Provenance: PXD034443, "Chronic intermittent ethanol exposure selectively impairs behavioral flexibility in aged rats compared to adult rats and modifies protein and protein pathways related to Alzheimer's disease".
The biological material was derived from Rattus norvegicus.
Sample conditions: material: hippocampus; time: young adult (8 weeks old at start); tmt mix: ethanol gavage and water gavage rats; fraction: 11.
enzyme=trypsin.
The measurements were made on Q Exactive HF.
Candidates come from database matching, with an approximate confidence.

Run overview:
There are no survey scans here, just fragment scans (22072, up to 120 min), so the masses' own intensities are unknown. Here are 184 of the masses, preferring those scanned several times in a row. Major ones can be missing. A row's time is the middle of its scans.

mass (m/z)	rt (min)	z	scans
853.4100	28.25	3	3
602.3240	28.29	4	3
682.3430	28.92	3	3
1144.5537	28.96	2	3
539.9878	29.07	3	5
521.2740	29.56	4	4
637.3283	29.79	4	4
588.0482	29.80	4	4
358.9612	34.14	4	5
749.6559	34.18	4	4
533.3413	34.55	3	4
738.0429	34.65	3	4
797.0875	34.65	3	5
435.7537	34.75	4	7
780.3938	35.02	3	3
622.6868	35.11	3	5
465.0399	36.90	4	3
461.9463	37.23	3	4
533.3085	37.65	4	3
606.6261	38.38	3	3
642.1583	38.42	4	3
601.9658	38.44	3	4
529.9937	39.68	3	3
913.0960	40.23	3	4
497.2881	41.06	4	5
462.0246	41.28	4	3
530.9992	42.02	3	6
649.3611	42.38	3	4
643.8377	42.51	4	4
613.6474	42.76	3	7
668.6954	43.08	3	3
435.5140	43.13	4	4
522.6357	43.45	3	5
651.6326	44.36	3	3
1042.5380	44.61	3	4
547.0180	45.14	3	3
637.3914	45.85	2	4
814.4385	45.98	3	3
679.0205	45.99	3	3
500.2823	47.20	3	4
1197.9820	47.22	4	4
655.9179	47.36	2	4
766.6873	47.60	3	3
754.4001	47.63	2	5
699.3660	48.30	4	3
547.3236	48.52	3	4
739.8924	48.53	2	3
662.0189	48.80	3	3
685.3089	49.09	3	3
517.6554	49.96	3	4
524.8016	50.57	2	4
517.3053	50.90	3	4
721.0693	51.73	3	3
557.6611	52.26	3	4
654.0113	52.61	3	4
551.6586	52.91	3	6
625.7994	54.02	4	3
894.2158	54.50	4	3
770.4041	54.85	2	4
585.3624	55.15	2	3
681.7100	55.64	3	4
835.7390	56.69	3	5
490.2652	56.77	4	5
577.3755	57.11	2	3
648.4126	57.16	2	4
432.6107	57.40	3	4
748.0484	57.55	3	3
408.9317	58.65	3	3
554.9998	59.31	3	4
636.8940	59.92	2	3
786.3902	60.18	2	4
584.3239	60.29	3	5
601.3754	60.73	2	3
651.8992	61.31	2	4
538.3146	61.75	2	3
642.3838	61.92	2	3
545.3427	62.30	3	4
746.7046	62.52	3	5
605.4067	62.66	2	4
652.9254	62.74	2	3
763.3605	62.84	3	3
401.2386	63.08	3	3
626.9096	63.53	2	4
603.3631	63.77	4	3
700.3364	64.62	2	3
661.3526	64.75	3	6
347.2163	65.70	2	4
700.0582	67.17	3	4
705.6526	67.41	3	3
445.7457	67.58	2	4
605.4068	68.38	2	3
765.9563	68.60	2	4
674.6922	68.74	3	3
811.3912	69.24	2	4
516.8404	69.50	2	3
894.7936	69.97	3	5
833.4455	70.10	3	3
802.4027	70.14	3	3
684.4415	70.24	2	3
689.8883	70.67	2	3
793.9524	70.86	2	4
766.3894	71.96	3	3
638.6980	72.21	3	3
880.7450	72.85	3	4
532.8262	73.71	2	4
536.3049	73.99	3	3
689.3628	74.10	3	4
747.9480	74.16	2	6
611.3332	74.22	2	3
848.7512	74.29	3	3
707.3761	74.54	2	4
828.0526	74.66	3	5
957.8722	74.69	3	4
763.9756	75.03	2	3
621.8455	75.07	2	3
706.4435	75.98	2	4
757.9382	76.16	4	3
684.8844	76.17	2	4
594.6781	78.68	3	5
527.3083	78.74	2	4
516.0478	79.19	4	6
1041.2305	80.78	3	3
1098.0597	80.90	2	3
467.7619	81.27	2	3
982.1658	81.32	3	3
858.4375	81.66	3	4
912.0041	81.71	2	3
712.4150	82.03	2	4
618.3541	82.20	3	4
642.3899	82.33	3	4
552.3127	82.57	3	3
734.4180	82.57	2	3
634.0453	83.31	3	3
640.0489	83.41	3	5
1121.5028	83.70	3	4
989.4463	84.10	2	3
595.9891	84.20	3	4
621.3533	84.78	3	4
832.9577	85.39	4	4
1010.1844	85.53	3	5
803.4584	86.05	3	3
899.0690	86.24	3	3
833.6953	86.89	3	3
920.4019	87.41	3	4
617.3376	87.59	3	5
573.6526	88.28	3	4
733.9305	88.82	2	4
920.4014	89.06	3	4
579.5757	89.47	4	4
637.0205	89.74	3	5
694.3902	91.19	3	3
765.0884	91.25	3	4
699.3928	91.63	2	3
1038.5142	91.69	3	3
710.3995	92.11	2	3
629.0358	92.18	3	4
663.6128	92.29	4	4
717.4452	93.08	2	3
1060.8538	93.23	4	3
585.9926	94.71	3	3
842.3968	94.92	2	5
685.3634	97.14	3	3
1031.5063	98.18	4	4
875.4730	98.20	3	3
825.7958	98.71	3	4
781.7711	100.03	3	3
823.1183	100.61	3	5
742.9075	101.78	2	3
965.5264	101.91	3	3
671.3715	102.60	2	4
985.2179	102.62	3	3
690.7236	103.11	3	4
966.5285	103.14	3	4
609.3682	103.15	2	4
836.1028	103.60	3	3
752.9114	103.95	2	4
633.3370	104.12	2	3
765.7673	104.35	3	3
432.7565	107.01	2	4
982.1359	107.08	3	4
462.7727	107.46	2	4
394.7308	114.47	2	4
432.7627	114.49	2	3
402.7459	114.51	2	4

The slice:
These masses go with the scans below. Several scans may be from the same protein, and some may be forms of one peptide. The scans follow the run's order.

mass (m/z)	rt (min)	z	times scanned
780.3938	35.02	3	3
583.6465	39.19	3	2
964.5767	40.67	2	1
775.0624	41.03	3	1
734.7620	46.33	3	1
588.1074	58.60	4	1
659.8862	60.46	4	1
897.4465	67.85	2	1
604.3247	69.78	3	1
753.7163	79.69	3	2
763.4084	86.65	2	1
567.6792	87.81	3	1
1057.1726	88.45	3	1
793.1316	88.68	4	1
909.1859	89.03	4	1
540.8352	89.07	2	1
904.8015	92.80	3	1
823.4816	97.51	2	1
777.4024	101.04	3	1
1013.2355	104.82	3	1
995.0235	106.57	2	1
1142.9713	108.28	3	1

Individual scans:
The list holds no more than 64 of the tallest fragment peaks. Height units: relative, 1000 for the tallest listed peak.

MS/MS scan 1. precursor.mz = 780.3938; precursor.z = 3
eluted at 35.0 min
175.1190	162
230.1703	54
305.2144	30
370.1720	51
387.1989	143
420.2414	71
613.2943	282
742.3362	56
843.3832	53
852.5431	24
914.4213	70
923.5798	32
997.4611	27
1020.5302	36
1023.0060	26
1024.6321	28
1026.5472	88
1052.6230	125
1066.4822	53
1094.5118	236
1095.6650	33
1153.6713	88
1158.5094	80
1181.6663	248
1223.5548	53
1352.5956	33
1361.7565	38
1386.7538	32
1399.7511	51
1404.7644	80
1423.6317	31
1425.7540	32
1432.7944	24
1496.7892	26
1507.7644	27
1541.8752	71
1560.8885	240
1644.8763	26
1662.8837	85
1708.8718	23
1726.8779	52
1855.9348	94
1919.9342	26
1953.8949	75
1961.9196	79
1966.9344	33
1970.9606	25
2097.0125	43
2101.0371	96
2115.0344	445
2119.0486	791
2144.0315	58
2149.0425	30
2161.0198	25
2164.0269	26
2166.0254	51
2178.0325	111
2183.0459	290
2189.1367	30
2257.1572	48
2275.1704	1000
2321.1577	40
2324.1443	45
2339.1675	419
Peaks accounted for:
175.1190,y1+
387.1989,y3+
613.2943,y5+
742.3362,y6+
843.3832,y7+
914.4213,y8+
1158.5094,y10+
1919.9342,y14+
420.2414,b1+
852.5431,b2+
923.5798,b3+
1052.6230,b4+
1181.6663,b5+
1425.7540,b7+
1496.7892,b8+
1726.8779,b10+
370.1720,y3-NH3+
997.4611,y9-CH4SO+
1094.5118,y10-CH4SO+
1223.5548,y11-CH4SO+
1352.5956,y12-CH4SO+
1423.6317,y13-CH4SO+
1855.9348,y14-CH4SO+
1361.7565,b7-CH4SO+
1432.7944,b8-CH4SO+
1662.8837,b10-CH4SO+
1708.8718,b10-H2O+
1024.6321,a4+
1153.6713,a5+
2339.1675,prec+
305.2144,whole tag
Interpretation: [TMTpro]-DK[TMTpro]AEEPM[Oxidation]ATEPEPDR
ID confidence: 99%
Source protein: Clustered mitochondria protein homolog (Cluh, A0A0U1RRV5)

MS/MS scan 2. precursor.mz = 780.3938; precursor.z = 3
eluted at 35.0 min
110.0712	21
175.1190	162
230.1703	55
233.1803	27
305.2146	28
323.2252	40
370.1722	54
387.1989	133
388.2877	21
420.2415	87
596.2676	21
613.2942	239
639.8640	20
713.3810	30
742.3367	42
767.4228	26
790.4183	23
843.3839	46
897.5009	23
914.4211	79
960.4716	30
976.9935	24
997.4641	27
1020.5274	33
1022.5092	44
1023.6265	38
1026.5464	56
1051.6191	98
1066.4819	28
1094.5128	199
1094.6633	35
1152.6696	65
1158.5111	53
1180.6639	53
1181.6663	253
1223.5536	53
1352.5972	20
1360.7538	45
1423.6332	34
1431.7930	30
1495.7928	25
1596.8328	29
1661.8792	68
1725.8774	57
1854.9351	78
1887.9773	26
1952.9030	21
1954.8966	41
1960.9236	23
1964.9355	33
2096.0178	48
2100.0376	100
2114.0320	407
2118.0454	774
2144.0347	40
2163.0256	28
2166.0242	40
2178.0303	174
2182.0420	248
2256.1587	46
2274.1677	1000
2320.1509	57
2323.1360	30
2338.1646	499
Same precursor as scan 1 and at about the same time. Shared peaks include scan 1's b5+, y1+, y3+, y5+, y6+, y7+, y8+ and y10+.
Peaks accounted for:
175.1190,y1+
387.1989,y3+
613.2942,y5+
742.3367,y6+
843.3839,y7+
914.4211,y8+
1158.5111,y10+
960.4716,y14++
420.2415,b1+
1181.6663,b5+
639.8640,b6++
713.3810,b7++
976.9935,b12++
370.1722,y3-NH3+
596.2676,y5-NH3+
997.4641,y9-CH4SO+
1094.5128,y10-CH4SO+
1223.5536,y11-CH4SO+
1352.5972,y12-CH4SO+
1423.6332,y13-CH4SO+
790.4183,b9-H2O++
305.2146,whole tag
Interpretation: [TMTpro]-DK[TMTpro]AEEPM[Oxidation]ATEPEPDR
ID confidence: 99%
Source protein: Clustered mitochondria protein homolog (Cluh, A0A0U1RRV5)

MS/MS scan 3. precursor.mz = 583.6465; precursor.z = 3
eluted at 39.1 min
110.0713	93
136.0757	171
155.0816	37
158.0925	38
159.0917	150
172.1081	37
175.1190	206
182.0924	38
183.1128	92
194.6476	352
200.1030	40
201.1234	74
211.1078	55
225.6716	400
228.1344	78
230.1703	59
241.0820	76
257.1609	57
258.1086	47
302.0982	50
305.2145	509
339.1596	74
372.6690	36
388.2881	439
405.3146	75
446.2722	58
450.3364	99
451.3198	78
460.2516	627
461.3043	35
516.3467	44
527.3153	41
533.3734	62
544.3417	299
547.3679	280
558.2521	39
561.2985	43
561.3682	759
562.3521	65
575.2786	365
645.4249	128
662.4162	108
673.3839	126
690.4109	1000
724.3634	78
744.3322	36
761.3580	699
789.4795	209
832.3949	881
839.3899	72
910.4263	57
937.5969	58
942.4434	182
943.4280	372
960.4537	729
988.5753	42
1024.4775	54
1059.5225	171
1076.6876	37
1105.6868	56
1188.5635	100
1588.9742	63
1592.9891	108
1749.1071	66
Peaks accounted for:
175.1190,y1+
460.2516,y4+
575.2786,y5+
761.3580,y6+
832.3949,y7+
960.4537,y8+
1059.5225,y9+
1188.5635,y10+
561.3682,b2+
690.4109,b3+
789.4795,b4+
988.5753,b6+
158.0925,y1-NH3+
257.1609,y2-NH3+
558.2521,y5-NH3+
744.3322,y6-NH3+
372.6690,y6-NH3++
942.4434,y8-H2O+
943.4280,y8-NH3+
544.3417,b2-NH3+
673.3839,b3-NH3+
405.3146,a1+
533.3734,a2+
662.4162,a3+
172.1081,int. QA-CO
200.1030,int. QA
228.1344,int. VQ
258.1086,int. QE
302.0982,int. DGE
159.0917,immonium W
305.2145,whole tag
Interpretation: K[TMTpro]QEVQAWDGEVR
ID confidence: 98%
Source protein: Ubiquitin carboxyl-terminal hydrolase (Usp5, A6ILL7)

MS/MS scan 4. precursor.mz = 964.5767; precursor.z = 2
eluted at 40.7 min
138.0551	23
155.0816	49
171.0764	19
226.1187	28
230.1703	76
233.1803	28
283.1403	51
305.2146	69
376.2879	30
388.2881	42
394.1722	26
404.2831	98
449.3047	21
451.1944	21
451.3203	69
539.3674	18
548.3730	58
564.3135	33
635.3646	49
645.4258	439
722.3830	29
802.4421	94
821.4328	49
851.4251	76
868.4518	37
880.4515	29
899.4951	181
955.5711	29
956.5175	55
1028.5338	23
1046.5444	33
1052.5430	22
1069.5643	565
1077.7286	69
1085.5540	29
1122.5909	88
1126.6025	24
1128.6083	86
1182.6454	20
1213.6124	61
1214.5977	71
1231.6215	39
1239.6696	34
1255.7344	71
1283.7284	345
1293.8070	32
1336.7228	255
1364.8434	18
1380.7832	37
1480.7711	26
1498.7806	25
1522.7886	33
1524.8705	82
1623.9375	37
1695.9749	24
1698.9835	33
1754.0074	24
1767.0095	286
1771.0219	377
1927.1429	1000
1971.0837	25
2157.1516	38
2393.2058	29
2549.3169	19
Peaks accounted for:
451.3203,y1+
548.3730,y2+
645.4258,y3+
1077.7286,y4+
539.3674,y4++
1293.8070,y6+
1364.8434,y7+
1524.8705,y8+
404.2831,b1+
564.3135,b2+
722.3830,b4+
851.4251,b5+
1283.7284,b6+
1380.7832,b7+
376.2879,a1+
1255.7344,a6+
955.5711,prec-H2O++
305.2146,whole tag
Interpretation: [TMTpro]-VC[Carbamidomethyl]ASEK[TMTpro]PPK[TMTpro]
ID confidence: 99%
Source protein: Ubiquitin carboxyl-terminal hydrolase (Usp5, A6ILL7)

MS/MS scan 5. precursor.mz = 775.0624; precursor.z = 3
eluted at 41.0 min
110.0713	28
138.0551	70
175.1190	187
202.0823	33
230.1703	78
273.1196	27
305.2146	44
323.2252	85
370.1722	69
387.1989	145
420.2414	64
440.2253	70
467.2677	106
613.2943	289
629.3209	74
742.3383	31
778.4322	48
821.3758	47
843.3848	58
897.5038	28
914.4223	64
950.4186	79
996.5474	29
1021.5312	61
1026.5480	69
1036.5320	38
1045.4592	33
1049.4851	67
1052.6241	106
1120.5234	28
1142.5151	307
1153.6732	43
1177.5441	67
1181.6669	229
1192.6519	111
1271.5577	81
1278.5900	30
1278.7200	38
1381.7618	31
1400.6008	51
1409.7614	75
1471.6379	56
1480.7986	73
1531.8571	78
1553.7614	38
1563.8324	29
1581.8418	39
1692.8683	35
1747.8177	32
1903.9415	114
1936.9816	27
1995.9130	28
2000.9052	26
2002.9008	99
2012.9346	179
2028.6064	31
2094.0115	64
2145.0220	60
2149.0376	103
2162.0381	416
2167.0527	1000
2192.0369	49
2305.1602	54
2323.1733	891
Against scan 1, this peptide measures about 15.99 Da lighter. The peaks in common include scan 1's b4+, b5+, y1+, y3+, y5+, y6+, y7+ and y8+. Moved by the same mass: that scan's b7+ to 1409.7614, b8+ to 1480.7986, y10+ to 1142.5151, y14+ to 1903.9415.
Peaks accounted for:
175.1190,y1+
387.1989,y3+
613.2943,y5+
742.3383,y6+
843.3848,y7+
914.4223,y8+
1045.4592,y9+
1142.5151,y10+
1271.5577,y11+
1400.6008,y12+
1471.6379,y13+
1903.9415,y14+
420.2414,b1+
1052.6241,b4+
1181.6669,b5+
1278.7200,b6+
1409.7614,b7+
1480.7986,b8+
1581.8418,b9+
1936.9816,b12+
273.1196,y2-NH3+
370.1722,y3-NH3+
1563.8324,b9-H2O+
1692.8683,b10-H2O+
1153.6732,a5+
1381.7618,a7+
2323.1733,prec+
305.2146,whole tag
Interpretation: [TMTpro]-DK[TMTpro]AEEPMATEPEPDR
ID confidence: 99%
Source protein: Clustered mitochondria protein homolog (Cluh, A0A0U1RRV5)

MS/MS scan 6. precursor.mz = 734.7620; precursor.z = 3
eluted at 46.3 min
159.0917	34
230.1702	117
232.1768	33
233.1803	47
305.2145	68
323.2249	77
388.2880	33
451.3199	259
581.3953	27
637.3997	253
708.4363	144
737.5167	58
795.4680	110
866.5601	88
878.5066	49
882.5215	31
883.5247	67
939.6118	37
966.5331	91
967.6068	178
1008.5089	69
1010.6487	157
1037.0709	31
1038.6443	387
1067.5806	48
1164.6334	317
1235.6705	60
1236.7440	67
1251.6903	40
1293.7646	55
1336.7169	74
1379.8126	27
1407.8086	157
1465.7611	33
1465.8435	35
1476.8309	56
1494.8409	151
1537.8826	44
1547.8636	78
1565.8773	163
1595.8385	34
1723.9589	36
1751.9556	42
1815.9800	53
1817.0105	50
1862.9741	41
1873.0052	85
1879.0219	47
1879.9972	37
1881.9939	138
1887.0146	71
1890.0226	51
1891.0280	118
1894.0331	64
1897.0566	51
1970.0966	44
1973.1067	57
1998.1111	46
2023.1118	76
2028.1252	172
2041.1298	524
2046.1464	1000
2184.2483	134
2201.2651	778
Peaks accounted for:
451.3199,y1+
637.3997,y2+
708.4363,y3+
795.4680,y4+
966.5331,y6+
1067.5806,y7+
1164.6334,y8+
1235.6705,y9+
1336.7169,y10+
1465.7611,y11+
737.5167,b1+
866.5601,b2+
967.6068,b3+
1038.6443,b4+
1236.7440,b6+
1293.7646,b7+
1407.8086,b8+
1494.8409,b9+
1565.8773,b10+
1751.9556,b11+
1476.8309,b9-H2O+
1547.8636,b10-H2O+
939.6118,a3+
1010.6487,a4+
1379.8126,a8+
1537.8826,a10+
1723.9589,a11+
159.0917,immonium W
305.2145,whole tag
Interpretation: [TMTpro]-K[TMTpro]ETAPTGNSAWK[TMTpro]
ID confidence: 99%
Source protein: CRACD like (Cracdl, A0A8I6AQQ3)

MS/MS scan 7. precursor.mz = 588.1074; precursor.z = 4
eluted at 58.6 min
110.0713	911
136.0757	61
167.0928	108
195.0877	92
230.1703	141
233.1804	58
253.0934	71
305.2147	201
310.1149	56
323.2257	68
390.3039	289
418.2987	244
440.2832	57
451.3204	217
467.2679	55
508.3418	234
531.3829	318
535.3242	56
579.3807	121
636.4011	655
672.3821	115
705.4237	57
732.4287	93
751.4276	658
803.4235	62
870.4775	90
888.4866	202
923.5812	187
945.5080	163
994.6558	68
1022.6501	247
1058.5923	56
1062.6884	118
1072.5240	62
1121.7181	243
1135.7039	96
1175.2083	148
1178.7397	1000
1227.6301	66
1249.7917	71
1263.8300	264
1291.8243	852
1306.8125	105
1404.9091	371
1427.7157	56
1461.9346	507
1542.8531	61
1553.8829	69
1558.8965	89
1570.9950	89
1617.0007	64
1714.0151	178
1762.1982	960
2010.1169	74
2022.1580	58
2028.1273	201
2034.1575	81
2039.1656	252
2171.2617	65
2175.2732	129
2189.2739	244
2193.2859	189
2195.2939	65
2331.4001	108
Peaks accounted for:
451.3204,y1+
508.3418,y2+
579.3807,y3+
636.4011,y4+
751.4276,y5+
888.4866,y6+
945.5080,y7+
1058.5923,y8+
923.5812,b3+
1022.6501,b4+
1121.7181,b5+
1178.7397,b6+
1291.8243,b7+
1404.9091,b8+
1461.9346,b9+
1714.0151,b11+
994.6558,a4+
1263.8300,a7+
1175.2083,prec++
167.0928,int. GH-CO
195.0877,int. GH
253.0934,int. HN[Deamidated]
310.1149,int. GHN[Deamidated]
110.0713,immonium H
305.2147,whole tag
Interpretation: [TMTpro]-K[TMTpro]GEVVGLLGHN[Deamidated]GAGK[TMTpro]
ID confidence: 99%
Source protein: ATP-binding cassette, subfamily A (ABC1), member 8a (Abca8a, D3ZCF8)

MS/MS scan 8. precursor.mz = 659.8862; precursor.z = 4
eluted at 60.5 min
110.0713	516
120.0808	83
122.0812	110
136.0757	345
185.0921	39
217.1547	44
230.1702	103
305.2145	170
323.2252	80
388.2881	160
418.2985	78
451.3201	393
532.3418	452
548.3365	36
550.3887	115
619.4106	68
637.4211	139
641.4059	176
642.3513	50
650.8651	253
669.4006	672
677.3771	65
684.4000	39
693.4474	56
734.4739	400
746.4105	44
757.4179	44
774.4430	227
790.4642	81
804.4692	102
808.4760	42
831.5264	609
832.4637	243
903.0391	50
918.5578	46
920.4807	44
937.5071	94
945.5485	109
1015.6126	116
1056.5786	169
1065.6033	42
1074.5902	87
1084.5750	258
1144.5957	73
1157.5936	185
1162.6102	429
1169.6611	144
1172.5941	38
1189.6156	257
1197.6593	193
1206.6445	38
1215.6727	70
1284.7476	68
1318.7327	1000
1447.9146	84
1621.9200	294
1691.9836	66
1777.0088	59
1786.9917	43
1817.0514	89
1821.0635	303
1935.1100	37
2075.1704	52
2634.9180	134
Peaks accounted for:
451.3201,y1+
550.3887,y2+
637.4211,y3+
734.4739,y4+
831.5264,y5+
918.5578,y6+
1015.6126,y7+
1447.9146,y8+
1691.9836,y10+
903.0391,y11++
418.2985,b1+
532.3418,b2+
669.4006,b3+
832.4637,b4+
945.5485,b5+
1074.5902,b6+
1189.6156,b7+
1621.9200,b8+
619.4106,y3-H2O+
1056.5786,b6-H2O+
1172.5941,b7-NH3+
641.4059,a3+
804.4692,a4+
185.0921,int. PS
548.3365,int. DK[TMTpro]
677.3771,int. EDK[TMTpro]
790.4642,int. LEDK[TMTpro]
110.0713,immonium H
136.0757,immonium Y
305.2145,whole tag
Interpretation: [TMTpro]-LNHYLEDK[TMTpro]PSPPSVK[TMTpro]
ID confidence: 99%
Source protein: Exocyst complex component 8 (Exoc8, O54924)

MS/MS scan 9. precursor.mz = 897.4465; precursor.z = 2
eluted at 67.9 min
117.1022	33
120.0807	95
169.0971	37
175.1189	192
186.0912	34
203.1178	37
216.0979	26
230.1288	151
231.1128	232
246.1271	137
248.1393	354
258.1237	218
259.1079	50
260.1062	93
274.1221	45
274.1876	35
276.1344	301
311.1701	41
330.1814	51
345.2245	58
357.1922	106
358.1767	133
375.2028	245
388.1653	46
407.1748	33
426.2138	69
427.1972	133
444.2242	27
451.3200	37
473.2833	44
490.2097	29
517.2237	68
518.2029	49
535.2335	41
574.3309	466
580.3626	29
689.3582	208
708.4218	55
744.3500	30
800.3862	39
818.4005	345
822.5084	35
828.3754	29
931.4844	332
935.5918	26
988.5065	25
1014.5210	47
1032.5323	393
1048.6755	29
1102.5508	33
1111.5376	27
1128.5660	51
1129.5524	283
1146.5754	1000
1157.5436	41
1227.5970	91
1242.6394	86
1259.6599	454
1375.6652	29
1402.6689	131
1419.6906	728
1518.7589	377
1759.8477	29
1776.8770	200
Peaks accounted for:
175.1189,y1+
274.1876,y2+
345.2245,y3+
473.2833,y4+
574.3309,y5+
689.3582,y6+
818.4005,y7+
931.4844,y8+
1032.5323,y9+
1146.5754,y10+
1259.6599,y11+
1419.6906,y12+
1518.7589,y13+
276.1344,b2+
375.2028,b3+
535.2335,b4+
800.3862,y7-H2O+
1014.5210,y9-H2O+
1128.5660,y10-H2O+
1129.5524,y10-NH3+
1242.6394,y11-NH3+
1402.6689,y12-NH3+
258.1237,b2-H2O+
259.1079,b2-NH3+
357.1922,b3-H2O+
358.1767,b3-NH3+
517.2237,b4-H2O+
518.2029,b4-NH3+
744.3500,b6-H2O+
248.1393,a2+
216.0979,int. NT
246.1271,int. C[Carbamidomethyl]I-CO
260.1062,int. VC[Carbamidomethyl]
274.1221,int. C[Carbamidomethyl]I
388.1653,int. C[Carbamidomethyl]IN
407.1748,int. FVC[Carbamidomethyl]
120.0807,immonium F
Interpretation: QFVC[Carbamidomethyl]INTLEDTQAVR
ID confidence: 99%
Source protein: WD repeat domain 47 (Wdr47, G3V9M3)

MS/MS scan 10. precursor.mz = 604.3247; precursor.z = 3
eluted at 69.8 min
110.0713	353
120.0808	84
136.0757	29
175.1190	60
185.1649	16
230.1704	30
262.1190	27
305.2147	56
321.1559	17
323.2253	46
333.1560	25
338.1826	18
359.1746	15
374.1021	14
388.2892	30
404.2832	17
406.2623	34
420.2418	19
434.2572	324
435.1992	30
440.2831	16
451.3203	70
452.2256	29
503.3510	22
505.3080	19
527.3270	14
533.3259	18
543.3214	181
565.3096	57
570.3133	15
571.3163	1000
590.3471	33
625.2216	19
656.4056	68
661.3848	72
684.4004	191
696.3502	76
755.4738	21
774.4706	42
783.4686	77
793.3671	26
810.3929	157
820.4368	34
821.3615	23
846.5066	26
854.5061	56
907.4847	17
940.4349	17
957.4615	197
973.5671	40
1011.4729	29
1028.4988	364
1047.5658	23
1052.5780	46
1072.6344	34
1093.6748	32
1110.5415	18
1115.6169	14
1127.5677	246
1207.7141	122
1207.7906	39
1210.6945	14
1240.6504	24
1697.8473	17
Peaks accounted for:
175.1190,y1+
338.1826,y2+
452.2256,y3+
565.3096,y4+
696.3502,y5+
810.3929,y6+
957.4615,y7+
1028.4988,y8+
1127.5677,y9+
1240.6504,y10+
434.2572,b1+
571.3163,b2+
684.4004,b3+
783.4686,b4+
854.5061,b5+
1115.6169,b7+
321.1559,y2-NH3+
435.1992,y3-NH3+
793.3671,y6-NH3+
940.4349,y7-NH3+
1011.4729,y8-NH3+
1110.5415,y9-NH3+
406.2623,a1+
543.3214,a2+
656.4056,a3+
755.4738,a4+
262.1190,int. FN
333.1560,int. AFN
359.1746,int. NML
110.0713,immonium H
120.0808,immonium F
136.0757,immonium Y
305.2147,whole tag
Interpretation: [TMTpro]-EHIVAFNMLNYR
ID confidence: 99%
Source protein: protein-tyrosine-phosphatase (Ptpn3, A0ABK0L0K4)

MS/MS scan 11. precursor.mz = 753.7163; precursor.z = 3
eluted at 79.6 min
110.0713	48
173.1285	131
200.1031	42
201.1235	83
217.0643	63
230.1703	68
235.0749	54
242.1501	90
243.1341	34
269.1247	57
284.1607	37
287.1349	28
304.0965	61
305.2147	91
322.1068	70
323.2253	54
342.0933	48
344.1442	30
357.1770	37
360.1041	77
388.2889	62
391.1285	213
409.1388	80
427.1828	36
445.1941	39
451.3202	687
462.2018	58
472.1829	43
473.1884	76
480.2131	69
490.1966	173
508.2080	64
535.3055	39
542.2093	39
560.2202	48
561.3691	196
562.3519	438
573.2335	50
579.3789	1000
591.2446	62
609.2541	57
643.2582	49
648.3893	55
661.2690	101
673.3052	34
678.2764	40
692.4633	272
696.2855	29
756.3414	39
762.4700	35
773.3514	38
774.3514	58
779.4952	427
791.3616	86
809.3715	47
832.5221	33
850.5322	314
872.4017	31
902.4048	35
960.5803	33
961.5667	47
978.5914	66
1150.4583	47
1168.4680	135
Peaks accounted for:
451.3202,y1+
579.3789,y2+
692.4633,y3+
779.4952,y4+
850.5322,y5+
978.5914,y6+
322.1068,b3+
409.1388,b4+
508.2080,b5+
609.2541,b6+
696.2855,b7+
809.3715,b8+
1168.4680,b11+
561.3691,y2-H2O+
562.3519,y2-NH3+
762.4700,y4-NH3+
832.5221,y5-H2O+
960.5803,y6-H2O+
961.5667,y6-NH3+
304.0965,b3-H2O+
391.1285,b4-H2O+
490.1966,b5-H2O+
591.2446,b6-H2O+
678.2764,b7-H2O+
791.3616,b8-H2O+
1150.4583,b11-H2O+
480.2131,a5+
173.1285,int. VT-CO
200.1031,int. QA
201.1235,int. VT
217.0643,int. SM[Oxidation]-H2O
235.0749,int. SM[Oxidation]
242.1501,int. LQ
243.1341,int. LE
269.1247,int. QAS-H2O
287.1349,int. QAS
342.0933,int. EDD-H2O
344.1442,int. DDL
357.1770,int. DLQ
360.1041,int. EDD
445.1941,int. SLED
473.1884,int. LEDD
305.2147,whole tag
Interpretation: SSM[Oxidation]SVTSLEDDLQASIQK[TMTpro]
ID confidence: 98%
Source protein: Sideroflexin-1 (Sfxn1, Q63965)

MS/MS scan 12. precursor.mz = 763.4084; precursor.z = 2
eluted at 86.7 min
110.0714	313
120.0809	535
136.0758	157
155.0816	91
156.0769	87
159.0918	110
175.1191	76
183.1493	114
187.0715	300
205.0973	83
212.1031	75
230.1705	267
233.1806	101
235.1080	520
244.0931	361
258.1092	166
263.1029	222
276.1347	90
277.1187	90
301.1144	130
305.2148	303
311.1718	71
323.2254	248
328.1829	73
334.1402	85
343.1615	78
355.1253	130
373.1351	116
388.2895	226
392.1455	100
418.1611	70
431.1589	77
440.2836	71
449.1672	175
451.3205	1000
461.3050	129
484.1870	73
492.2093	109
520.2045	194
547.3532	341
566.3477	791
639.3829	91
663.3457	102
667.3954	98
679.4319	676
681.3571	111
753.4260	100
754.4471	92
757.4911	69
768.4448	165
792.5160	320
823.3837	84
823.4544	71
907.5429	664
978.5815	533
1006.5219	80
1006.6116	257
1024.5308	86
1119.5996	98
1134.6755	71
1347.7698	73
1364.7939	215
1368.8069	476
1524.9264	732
Peaks accounted for:
451.3205,y1+
566.3477,y2+
679.4319,y3+
792.5160,y4+
907.5429,y5+
1006.6116,y6+
1134.6755,y8+
263.1029,b2+
392.1455,b3+
449.1672,b4+
520.2045,b5+
431.1589,b4-H2O+
235.1080,a2+
492.2093,a5+
187.0715,int. EG
258.1092,int. EGA
277.1187,int. FE
334.1402,int. FEG
343.1615,int. GAVD
120.0809,immonium F
305.2148,whole tag
Interpretation: DFEGAVDLLDK[TMTpro]
ID confidence: 99%
Source protein: Exocyst complex component 8 (Exoc8, O54924)

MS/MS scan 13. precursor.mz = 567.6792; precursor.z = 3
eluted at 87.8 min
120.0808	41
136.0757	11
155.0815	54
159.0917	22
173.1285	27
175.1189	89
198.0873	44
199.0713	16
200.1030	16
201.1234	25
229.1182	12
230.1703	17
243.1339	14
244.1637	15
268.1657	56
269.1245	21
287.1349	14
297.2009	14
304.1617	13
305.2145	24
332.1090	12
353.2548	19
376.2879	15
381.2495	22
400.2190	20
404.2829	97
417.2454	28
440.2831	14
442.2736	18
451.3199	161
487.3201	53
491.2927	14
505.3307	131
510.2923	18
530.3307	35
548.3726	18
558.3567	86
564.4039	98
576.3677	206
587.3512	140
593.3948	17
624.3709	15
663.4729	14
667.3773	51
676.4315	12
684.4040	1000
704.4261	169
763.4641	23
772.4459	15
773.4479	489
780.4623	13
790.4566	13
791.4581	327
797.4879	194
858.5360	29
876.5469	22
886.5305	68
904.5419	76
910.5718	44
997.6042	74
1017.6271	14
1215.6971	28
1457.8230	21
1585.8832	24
Peaks accounted for:
175.1189,y1+
304.1617,y2+
417.2454,y3+
530.3307,y4+
587.3512,y5+
684.4040,y6+
797.4879,y7+
910.5718,y8+
997.6042,y9+
404.2829,b1+
505.3307,b2+
576.3677,b3+
704.4261,b4+
791.4581,b5+
904.5419,b6+
1017.6271,b7+
287.1349,y2-NH3+
400.2190,y3-NH3+
667.3773,y6-NH3+
780.4623,y7-NH3+
487.3201,b2-H2O+
558.3567,b3-H2O+
773.4479,b5-H2O+
886.5305,b6-H2O+
376.2879,a1+
548.3726,a3+
676.4315,a4+
763.4641,a5+
876.5469,a6+
155.0815,int. PG
173.1285,int. SI-CO
200.1030,int. AQ
201.1234,int. SI
243.1339,int. LE
268.1657,int. IPG
381.2495,int. IIPG
510.2923,int. PGILE
305.2145,whole tag
Interpretation: [TMTpro]-VTAQSIIPGILER
ID confidence: 99%
Source protein: Clustered mitochondria protein homolog (Cluh, A0A0U1RRV5)

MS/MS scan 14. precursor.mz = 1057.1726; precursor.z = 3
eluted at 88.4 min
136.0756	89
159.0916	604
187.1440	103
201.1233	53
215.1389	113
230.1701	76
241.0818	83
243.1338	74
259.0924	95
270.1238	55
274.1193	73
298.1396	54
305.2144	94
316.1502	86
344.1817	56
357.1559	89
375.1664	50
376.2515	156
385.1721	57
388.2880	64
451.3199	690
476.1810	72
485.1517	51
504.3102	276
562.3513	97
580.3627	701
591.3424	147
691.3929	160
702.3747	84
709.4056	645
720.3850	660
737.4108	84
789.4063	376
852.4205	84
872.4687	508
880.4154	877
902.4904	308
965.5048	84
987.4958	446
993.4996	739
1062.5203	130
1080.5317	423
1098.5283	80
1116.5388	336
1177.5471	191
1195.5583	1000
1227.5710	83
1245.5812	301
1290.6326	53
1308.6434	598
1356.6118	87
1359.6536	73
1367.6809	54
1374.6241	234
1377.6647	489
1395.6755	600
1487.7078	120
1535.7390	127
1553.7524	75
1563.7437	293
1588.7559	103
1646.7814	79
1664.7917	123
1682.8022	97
Peaks accounted for:
451.3199,y1+
580.3627,y2+
709.4056,y3+
872.4687,y4+
987.4958,y5+
1116.5388,y6+
1245.5812,y7+
1374.6241,y8+
1487.7078,y9+
1588.7559,y10+
376.2515,b1+
504.3102,b2+
591.3424,b3+
720.3850,b4+
880.4154,b5+
993.4996,b6+
1080.5317,b7+
1195.5583,b8+
1308.6434,b9+
1395.6755,b10+
1682.8022,b12+
562.3513,y2-H2O+
691.3929,y3-H2O+
1098.5283,y6-H2O+
1227.5710,y7-H2O+
1356.6118,y8-H2O+
702.3747,b4-H2O+
1062.5203,b7-H2O+
1177.5471,b8-H2O+
1290.6326,b9-H2O+
1377.6647,b10-H2O+
1563.7437,b11-H2O+
1664.7917,b12-H2O+
852.4205,a5+
965.5048,a6+
1367.6809,a10+
187.1440,int. TL-CO
201.1233,int. LS
215.1389,int. TL
241.0818,int. EE-H2O
243.1338,int. LE
259.0924,int. EE
274.1193,int. SW
298.1396,int. LSD-H2O
316.1502,int. LSD
344.1817,int. TLE
357.1559,int. SWT-H2O
375.1664,int. SWT
476.1810,int. C[Carbamidomethyl]LSD
136.0756,immonium Y
159.0916,immonium W
305.2144,whole tag
Interpretation: [TMTpro]-AQSEC[Carbamidomethyl]LSDLSWTLEEEDYEEK[TMTpro]
ID confidence: 99%
Source protein: CRACD like (Cracdl, A0A8I6AQQ3)

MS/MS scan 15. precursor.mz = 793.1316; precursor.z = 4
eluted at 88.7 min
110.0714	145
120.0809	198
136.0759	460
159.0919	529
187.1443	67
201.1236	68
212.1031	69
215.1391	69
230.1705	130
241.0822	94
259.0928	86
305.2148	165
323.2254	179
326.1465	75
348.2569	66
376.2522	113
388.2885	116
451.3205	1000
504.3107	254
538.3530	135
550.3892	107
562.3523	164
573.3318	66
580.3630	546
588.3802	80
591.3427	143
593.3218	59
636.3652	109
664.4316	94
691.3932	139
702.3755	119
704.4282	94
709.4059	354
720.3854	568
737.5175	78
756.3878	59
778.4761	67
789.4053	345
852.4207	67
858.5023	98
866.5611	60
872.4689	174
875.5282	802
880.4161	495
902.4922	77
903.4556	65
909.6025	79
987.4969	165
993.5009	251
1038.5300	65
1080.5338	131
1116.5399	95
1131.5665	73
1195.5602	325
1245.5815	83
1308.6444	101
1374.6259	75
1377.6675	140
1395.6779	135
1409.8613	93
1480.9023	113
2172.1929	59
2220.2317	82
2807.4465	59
The same neutral mass as scan 14, in a different charge state and at about the same time. Shared peaks include scan 14's y1+, y2+, y3+, y4+, y5+, y6+, y7+ and y8+.
Peaks accounted for:
451.3205,y1+
580.3630,y2+
709.4059,y3+
872.4689,y4+
987.4969,y5+
1116.5399,y6+
1245.5815,y7+
1374.6259,y8+
376.2522,b1+
504.3107,b2+
591.3427,b3+
720.3854,b4+
880.4161,b5+
993.5009,b6+
1080.5338,b7+
1195.5602,b8+
1308.6444,b9+
1395.6779,b10+
562.3523,y2-H2O+
691.3932,y3-H2O+
573.3318,b3-H2O+
702.3755,b4-H2O+
1377.6675,b10-H2O+
348.2569,a1+
852.4207,a5+
187.1443,int. TL-CO
201.1236,int. LS
215.1391,int. TL
241.0822,int. EE-H2O
259.0928,int. EE
136.0759,immonium Y
159.0919,immonium W
305.2148,whole tag
Interpretation: [TMTpro]-AQSEC[Carbamidomethyl]LSDLSWTLEEEDYEEK[TMTpro]
ID confidence: 99%
Source protein: CRACD like (Cracdl, A0A8I6AQQ3)

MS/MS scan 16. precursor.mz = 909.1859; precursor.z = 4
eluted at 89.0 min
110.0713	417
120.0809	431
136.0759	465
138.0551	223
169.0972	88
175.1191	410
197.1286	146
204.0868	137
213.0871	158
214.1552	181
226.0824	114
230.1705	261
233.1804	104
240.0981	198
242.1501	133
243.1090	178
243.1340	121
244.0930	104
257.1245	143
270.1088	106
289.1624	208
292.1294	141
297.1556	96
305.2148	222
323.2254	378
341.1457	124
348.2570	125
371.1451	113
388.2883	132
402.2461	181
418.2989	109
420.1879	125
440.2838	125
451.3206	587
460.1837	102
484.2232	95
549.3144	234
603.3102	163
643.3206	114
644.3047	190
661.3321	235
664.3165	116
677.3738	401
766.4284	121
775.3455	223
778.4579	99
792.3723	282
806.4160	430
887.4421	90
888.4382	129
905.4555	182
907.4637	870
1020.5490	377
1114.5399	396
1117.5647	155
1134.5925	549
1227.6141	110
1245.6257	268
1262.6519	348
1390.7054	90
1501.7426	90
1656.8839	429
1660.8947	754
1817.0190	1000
Peaks accounted for:
175.1191,y1+
289.1624,y2+
402.2461,y3+
549.3144,y4+
677.3738,y5+
806.4160,y6+
907.4637,y7+
1020.5490,y8+
1134.5925,y9+
1262.6519,y10+
1390.7054,y11+
242.1501,b2+
661.3321,b5+
792.3723,b6+
905.4555,b7+
1117.5647,y9-NH3+
1245.6257,y10-NH3+
1501.7426,y12-NH3+
643.3206,b5-H2O+
644.3047,b5-NH3+
775.3455,b6-NH3+
887.4421,b7-H2O+
214.1552,a2+
213.0871,int. PD
243.1090,int. NQ
243.1340,int. LE
244.0930,int. DQ
257.1245,int. QQ
270.1088,int. DGP
292.1294,int. YQ
341.1457,int. PDQ
420.1879,int. YQQ
120.0809,immonium F
136.0759,immonium Y
Interpretation: QIYQQMLLEGGVNQEDGPDQQQNLTEQFLNR
ID confidence: 99%
Source protein: WD repeat domain 47 (Wdr47, G3V9M3)

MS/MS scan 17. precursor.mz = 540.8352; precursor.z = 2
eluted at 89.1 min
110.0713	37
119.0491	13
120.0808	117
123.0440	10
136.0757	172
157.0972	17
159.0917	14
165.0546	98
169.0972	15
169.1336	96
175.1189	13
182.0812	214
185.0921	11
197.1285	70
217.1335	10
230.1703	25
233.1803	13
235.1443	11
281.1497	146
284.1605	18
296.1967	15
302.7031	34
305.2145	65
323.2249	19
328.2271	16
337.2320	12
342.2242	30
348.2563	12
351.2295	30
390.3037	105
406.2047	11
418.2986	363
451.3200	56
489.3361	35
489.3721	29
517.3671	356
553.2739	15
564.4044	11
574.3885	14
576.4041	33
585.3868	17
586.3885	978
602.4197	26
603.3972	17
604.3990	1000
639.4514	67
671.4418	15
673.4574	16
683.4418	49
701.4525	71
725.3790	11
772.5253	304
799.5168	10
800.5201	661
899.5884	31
Peaks accounted for:
182.0812,y1+
281.1497,y2+
418.2986,b1+
517.3671,b2+
604.3990,b3+
701.4525,b4+
800.5201,b5+
899.5884,b6+
586.3885,b3-H2O+
683.4418,b4-H2O+
390.3037,a1+
489.3721,a2+
576.4041,a3+
673.4574,a4+
772.5253,a5+
157.0972,int. SP-CO
169.1336,int. PV-CO
185.0921,int. SP
197.1285,int. PV
284.1605,int. VSP
296.1967,int. PVV
136.0757,immonium Y
305.2145,whole tag
Interpretation: [TMTpro]-LVSPVVY
ID confidence: 99%
Source protein: Neuropilin-1 (Nrp1, Q9QWJ9)

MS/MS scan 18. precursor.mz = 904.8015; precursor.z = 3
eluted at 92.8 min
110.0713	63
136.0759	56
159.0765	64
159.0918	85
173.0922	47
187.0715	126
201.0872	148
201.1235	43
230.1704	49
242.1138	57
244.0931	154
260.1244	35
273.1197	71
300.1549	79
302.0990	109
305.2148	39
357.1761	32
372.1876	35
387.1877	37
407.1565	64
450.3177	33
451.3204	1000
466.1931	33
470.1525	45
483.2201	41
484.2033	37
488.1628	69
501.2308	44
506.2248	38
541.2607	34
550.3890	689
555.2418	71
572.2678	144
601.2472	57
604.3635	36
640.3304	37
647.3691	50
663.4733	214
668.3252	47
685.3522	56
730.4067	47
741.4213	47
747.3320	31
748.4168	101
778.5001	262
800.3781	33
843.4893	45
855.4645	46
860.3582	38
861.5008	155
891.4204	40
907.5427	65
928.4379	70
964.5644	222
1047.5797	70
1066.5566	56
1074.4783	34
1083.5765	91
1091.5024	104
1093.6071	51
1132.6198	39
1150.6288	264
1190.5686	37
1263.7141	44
Peaks accounted for:
451.3204,y1+
550.3890,y2+
663.4733,y3+
778.5001,y4+
907.5427,y5+
964.5644,y6+
1093.6071,y7+
1150.6288,y8+
1263.7141,y9+
201.0872,b2+
300.1549,b3+
387.1877,b4+
501.2308,b5+
572.2678,b6+
685.3522,b7+
800.3781,b8+
928.4379,b9+
1091.5024,b10+
1190.5686,b11+
1132.6198,y8-H2O+
483.2201,b5-H2O+
484.2033,b5-NH3+
555.2418,b6-NH3+
668.3252,b7-NH3+
1074.4783,b10-NH3+
173.0922,a2+
159.0765,int. TG
187.0715,int. GE
201.1235,int. VT
242.1138,int. TGT-H2O
244.0931,int. DQ
260.1244,int. TGT
273.1197,int. SNA
302.0990,int. GED
357.1761,int. IDQ
372.1876,int. VSNA
407.1565,int. DQY
506.2248,int. DQYV
136.0759,immonium Y
305.2148,whole tag
Interpretation: AEVSNAIDQYVTGTIGEGEDLVK[TMTpro]
ID confidence: 99%
Source protein: Bifunctional purine biosynthesis protein ATIC (Atic, O35567)

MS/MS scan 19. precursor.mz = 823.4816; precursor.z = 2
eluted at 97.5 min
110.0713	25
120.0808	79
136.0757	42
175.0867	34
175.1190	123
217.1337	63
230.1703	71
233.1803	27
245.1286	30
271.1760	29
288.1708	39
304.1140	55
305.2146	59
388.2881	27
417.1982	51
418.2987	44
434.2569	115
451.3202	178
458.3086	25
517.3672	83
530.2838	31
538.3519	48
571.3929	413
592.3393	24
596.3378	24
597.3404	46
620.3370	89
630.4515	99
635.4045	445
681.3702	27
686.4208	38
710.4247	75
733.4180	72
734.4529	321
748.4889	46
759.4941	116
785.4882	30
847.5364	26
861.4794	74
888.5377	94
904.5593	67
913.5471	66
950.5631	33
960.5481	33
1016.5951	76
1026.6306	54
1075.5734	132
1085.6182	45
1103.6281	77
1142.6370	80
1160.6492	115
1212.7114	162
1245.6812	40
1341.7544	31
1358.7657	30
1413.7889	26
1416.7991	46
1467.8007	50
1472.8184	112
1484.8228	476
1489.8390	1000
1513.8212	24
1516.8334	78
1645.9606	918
Peaks accounted for:
175.1190,y1+
458.3086,y4+
571.3929,y5+
686.4208,y6+
785.4882,y7+
913.5471,y8+
1026.6306,y9+
1212.7114,y10+
434.2569,b1+
620.3370,b2+
733.4180,b3+
861.4794,b4+
960.5481,b5+
1075.5734,b6+
1245.6812,b8+
1358.7657,b9+
271.1760,y2-NH3+
592.3393,a2+
1645.9606,prec+
305.2146,whole tag
Interpretation: [TMTpro]-EWIQVDLGLLR
ID confidence: 99%
Source protein: Neuropilin-1 (Nrp1, Q9QWJ9)

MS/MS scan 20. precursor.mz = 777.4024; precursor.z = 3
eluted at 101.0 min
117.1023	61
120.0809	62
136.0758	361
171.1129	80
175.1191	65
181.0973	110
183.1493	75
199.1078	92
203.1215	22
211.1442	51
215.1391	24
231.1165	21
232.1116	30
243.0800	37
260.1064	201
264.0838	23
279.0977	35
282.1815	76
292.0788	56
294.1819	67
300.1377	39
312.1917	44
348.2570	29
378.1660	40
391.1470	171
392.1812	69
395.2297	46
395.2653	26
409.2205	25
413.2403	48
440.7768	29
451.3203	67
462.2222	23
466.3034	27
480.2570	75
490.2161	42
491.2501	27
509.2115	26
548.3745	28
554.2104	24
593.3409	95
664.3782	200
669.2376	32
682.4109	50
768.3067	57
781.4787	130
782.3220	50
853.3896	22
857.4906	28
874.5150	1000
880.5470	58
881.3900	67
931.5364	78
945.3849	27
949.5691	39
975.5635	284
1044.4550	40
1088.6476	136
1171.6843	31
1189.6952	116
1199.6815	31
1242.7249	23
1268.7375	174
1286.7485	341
Peaks accounted for:
175.1191,y1+
409.2205,y3+
480.2570,y4+
593.3409,y5+
664.3782,y6+
874.5150,y8+
975.5635,y9+
1088.6476,y10+
1189.6952,y11+
1286.7485,y12+
260.1064,b2+
391.1470,b3+
490.2161,b4+
768.3067,b6+
881.3900,b7+
1044.4550,b8+
857.4906,y8-NH3+
1171.6843,y11-H2O+
1268.7375,y12-H2O+
232.1116,a2+
462.2222,a4+
853.3896,a7+
171.1129,int. PT-CO
181.0973,int. PT-H2O
183.1493,int. PL-CO
199.1078,int. PT
203.1215,int. MV-CO
211.1442,int. PL
215.1391,int. TL
231.1165,int. MV
264.0838,int. C[Carbamidomethyl]M-CO
279.0977,int. YD
282.1815,int. PLA
292.0788,int. C[Carbamidomethyl]M
294.1819,int. PTL-H2O
312.1917,int. PTL
378.1660,int. VYD
392.1812,int. YDL
395.2653,int. PLAI
413.2403,int. PTLT
466.3034,int. PLAIA
491.2501,int. VYDL
554.2104,int. C[Carbamidomethyl]MVY
136.0758,immonium Y
Interpretation: VC[Carbamidomethyl]MVYDLYPTLTPLAIAYAR
ID confidence: 99%
Source protein: Bifunctional purine biosynthesis protein ATIC (Atic, O35567)

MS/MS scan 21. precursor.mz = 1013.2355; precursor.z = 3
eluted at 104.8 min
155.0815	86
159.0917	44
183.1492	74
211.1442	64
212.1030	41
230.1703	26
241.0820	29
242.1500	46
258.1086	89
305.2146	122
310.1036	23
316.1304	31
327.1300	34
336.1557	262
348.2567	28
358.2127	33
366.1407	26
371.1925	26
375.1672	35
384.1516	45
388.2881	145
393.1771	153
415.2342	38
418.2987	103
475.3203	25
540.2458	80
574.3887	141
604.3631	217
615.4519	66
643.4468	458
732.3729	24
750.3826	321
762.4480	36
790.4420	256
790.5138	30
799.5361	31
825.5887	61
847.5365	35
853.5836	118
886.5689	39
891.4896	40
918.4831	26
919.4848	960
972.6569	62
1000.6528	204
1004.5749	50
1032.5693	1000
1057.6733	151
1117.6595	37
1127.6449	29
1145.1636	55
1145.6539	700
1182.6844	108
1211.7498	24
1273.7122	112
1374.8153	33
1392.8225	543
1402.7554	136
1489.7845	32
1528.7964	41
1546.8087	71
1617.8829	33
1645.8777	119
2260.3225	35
Peaks accounted for:
336.1557,y3+
393.1771,y4+
540.2458,y5+
750.3826,y7+
1182.6844,y8+
1392.8225,y10+
418.2987,b1+
475.3203,b2+
604.3631,b3+
790.4420,b4+
919.4848,b5+
1032.5693,b6+
1145.6539,b7+
1273.7122,b8+
1402.7554,b9+
1489.7845,b10+
1546.8087,b11+
1645.8777,b12+
375.1672,y4-H2O+
1127.6449,b7-H2O+
1528.7964,b11-H2O+
762.4480,a4+
891.4896,a5+
1004.5749,a6+
1117.6595,a7+
1617.8829,a12+
155.0815,int. GP
183.1492,int. PL-CO
211.1442,int. PL
212.1030,int. GPG
242.1500,int. IQ
258.1086,int. QE
316.1304,int. EW
358.2127,int. PLF
371.1925,int. IQE
415.2342,int. PLFG
643.4468,int. PLK[TMTpro]
790.5138,int. K[TMTpro]PLF
853.5836,int. PLK[TMTpro]PL
1000.6528,int. PLK[TMTpro]PLF
159.0917,immonium W
305.2146,whole tag
Interpretation: [TMTpro]-IGEWELIQESGVPLK[TMTpro]PLFGPGY
ID confidence: 99%
Source protein: Ubiquitin carboxyl-terminal hydrolase (Usp5, A6ILL7)

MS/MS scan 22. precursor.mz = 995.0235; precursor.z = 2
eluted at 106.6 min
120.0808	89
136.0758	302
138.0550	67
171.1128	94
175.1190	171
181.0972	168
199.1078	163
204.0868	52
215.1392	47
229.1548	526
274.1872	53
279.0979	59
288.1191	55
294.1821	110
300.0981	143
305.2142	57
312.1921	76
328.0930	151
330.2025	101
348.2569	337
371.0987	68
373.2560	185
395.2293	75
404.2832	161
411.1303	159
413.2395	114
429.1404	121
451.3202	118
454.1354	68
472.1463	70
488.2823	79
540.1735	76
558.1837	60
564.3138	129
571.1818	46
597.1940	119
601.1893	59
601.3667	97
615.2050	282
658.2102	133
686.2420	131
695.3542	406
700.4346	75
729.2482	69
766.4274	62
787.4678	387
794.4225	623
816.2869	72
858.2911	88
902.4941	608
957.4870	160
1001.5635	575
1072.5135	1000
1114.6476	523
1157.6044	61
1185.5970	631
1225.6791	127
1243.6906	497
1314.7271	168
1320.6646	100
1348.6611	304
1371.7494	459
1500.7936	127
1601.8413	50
Peaks accounted for:
229.1548,y2+
330.2025,y3+
404.2832,b1+
564.3138,b2+
695.3542,b3+
794.4225,b4+
957.4870,b5+
1072.5135,b6+
1185.5970,b7+
1348.6611,b8+
312.1921,y3-H2O+
766.4274,a4+
1157.6044,a7+
1320.6646,a8+
413.2395,int. PTLT
136.0758,immonium Y
305.2142,whole tag
Interpretation: [TMTpro]-VC[Carbamidomethyl]MVYDLYPTLTPL
ID confidence: 99%
Source protein: Bifunctional purine biosynthesis protein ATIC (Atic, O35567)

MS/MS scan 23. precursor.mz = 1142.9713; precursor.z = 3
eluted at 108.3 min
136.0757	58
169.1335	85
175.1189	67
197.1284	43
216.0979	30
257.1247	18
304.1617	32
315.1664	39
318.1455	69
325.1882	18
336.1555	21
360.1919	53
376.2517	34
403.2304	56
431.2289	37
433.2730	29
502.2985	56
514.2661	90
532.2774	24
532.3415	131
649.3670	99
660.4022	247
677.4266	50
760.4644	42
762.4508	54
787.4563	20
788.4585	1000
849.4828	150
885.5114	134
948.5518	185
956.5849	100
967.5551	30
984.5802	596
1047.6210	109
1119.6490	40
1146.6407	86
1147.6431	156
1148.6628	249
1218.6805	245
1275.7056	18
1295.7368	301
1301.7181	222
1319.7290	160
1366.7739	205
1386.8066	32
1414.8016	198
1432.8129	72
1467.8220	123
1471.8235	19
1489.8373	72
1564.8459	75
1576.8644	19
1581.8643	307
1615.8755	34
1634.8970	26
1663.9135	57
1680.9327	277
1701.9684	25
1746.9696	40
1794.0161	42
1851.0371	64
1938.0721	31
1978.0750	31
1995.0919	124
Peaks accounted for:
175.1189,y1+
304.1617,y2+
403.2304,y3+
502.2985,y4+
649.3670,y5+
325.1882,y5++
762.4508,y6+
849.4828,y7+
948.5518,y8+
1047.6210,y9+
1148.6628,y10+
1295.7368,y11+
1366.7739,y12+
1467.8220,y13+
1581.8643,y14+
1680.9327,y15+
1794.0161,y16+
1851.0371,y17+
1938.0721,y18+
1995.0919,y19+
376.2517,b1+
433.2730,b2+
532.3415,b3+
660.4022,b4+
788.4585,b5+
885.5114,b6+
984.5802,b7+
1147.6431,b8+
1218.6805,b9+
1319.7290,b10+
1432.8129,b11+
1489.8373,b12+
1576.8644,b13+
1746.9696,b15+
1564.8459,y14-NH3+
1663.9135,y15-NH3+
1978.0750,y19-NH3+
967.5551,b7-NH3+
1301.7181,b10-H2O+
1414.8016,b11-H2O+
1471.8235,b12-H2O+
1615.8755,b14-H2O+
760.4644,a5+
956.5849,a7+
1119.6490,a8+
169.1335,int. PV-CO
197.1284,int. PV
216.0979,int. NT
257.1247,int. QQ
315.1664,int. VNT
318.1455,int. YAT-H2O
336.1555,int. YAT
360.1919,int. PVY
431.2289,int. PVYA
532.2774,int. PVYAT
136.0757,immonium Y
Interpretation: [TMTpro]-AGVQQPVYATIGSGIVNTAFTVVSLFVVER
ID confidence: 99%
Source protein: Solute carrier family 2, facilitated glucose transporter member 1 (Slc2a1, P11167)

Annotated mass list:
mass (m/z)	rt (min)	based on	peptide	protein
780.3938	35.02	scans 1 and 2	[TMTpro]-DK[TMTpro]AEEPM[Oxidation]ATEPEPDR	Cluh
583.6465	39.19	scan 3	K[TMTpro]QEVQAWDGEVR	Usp5
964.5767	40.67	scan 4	[TMTpro]-VC[Carbamidomethyl]ASEK[TMTpro]PPK[TMTpro]	Usp5
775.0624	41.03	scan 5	[TMTpro]-DK[TMTpro]AEEPMATEPEPDR	Cluh
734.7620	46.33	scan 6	[TMTpro]-K[TMTpro]ETAPTGNSAWK[TMTpro]	Cracdl
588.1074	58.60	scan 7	[TMTpro]-K[TMTpro]GEVVGLLGHN[Deamidated]GAGK[TMTpro]	Abca8a
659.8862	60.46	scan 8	[TMTpro]-LNHYLEDK[TMTpro]PSPPSVK[TMTpro]	Exoc8
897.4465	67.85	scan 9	QFVC[Carbamidomethyl]INTLEDTQAVR	Wdr47
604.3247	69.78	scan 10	[TMTpro]-EHIVAFNMLNYR	Ptpn3
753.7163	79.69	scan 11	SSM[Oxidation]SVTSLEDDLQASIQK[TMTpro]	Sfxn1
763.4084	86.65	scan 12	DFEGAVDLLDK[TMTpro]	Exoc8
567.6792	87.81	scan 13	[TMTpro]-VTAQSIIPGILER	Cluh
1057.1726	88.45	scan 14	[TMTpro]-AQSEC[Carbamidomethyl]LSDLSWTLEEEDYEEK[TMTpro]	Cracdl
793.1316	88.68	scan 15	[TMTpro]-AQSEC[Carbamidomethyl]LSDLSWTLEEEDYEEK[TMTpro]	Cracdl
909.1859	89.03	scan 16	QIYQQMLLEGGVNQEDGPDQQQNLTEQFLNR	Wdr47
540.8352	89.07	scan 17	[TMTpro]-LVSPVVY	Nrp1
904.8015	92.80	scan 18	AEVSNAIDQYVTGTIGEGEDLVK[TMTpro]	Atic
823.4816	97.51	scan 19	[TMTpro]-EWIQVDLGLLR	Nrp1
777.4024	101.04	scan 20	VC[Carbamidomethyl]MVYDLYPTLTPLAIAYAR	Atic
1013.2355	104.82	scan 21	[TMTpro]-IGEWELIQESGVPLK[TMTpro]PLFGPGY	Usp5
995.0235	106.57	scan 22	[TMTpro]-VC[Carbamidomethyl]MVYDLYPTLTPL	Atic
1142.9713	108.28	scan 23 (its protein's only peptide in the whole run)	[TMTpro]-AGVQQPVYATIGSGIVNTAFTVVSLFVVER	Slc2a1 (rests on one peptide)

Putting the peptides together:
- Scans 1, 2, 5 and 13: 2 peptides of Clustered mitochondria protein homolog (Cluh, A0A0U1RRV5). These scans cover residues 520-532 and 1314-1328 of its 1349 residues.
- Scans 3, 4 and 21: 3 peptides of Ubiquitin carboxyl-terminal hydrolase (Usp5, A6ILL7). These scans cover residues 163-174, 304-325 and 837-845 of its 858 residues.
- Scans 6, 14 and 15: 2 peptides of CRACD like (Cracdl, A0A8I6AQQ3). These scans cover residues 71-82 and 278-298 of its 1160 residues.
- Scans 8 and 12: 2 peptides of Exocyst complex component 8 (Exoc8, O54924). These scans cover residues 343-368 of its 716 residues.
- Scans 9 and 16: 2 peptides of WD repeat domain 47 (Wdr47, G3V9M3). These scans cover residues 457-487 and 605-619 of its 928 residues.
- Scans 17 and 19: 2 peptides of Neuropilin-1 (Nrp1, Q9QWJ9). These scans cover residues 324-334 and 708-714 of its 922 residues.
- Scans 18, 20 and 22: 3 peptides of Bifunctional purine biosynthesis protein ATIC (Atic, O35567). These scans cover residues 286-305 and 485-507 of its 592 residues.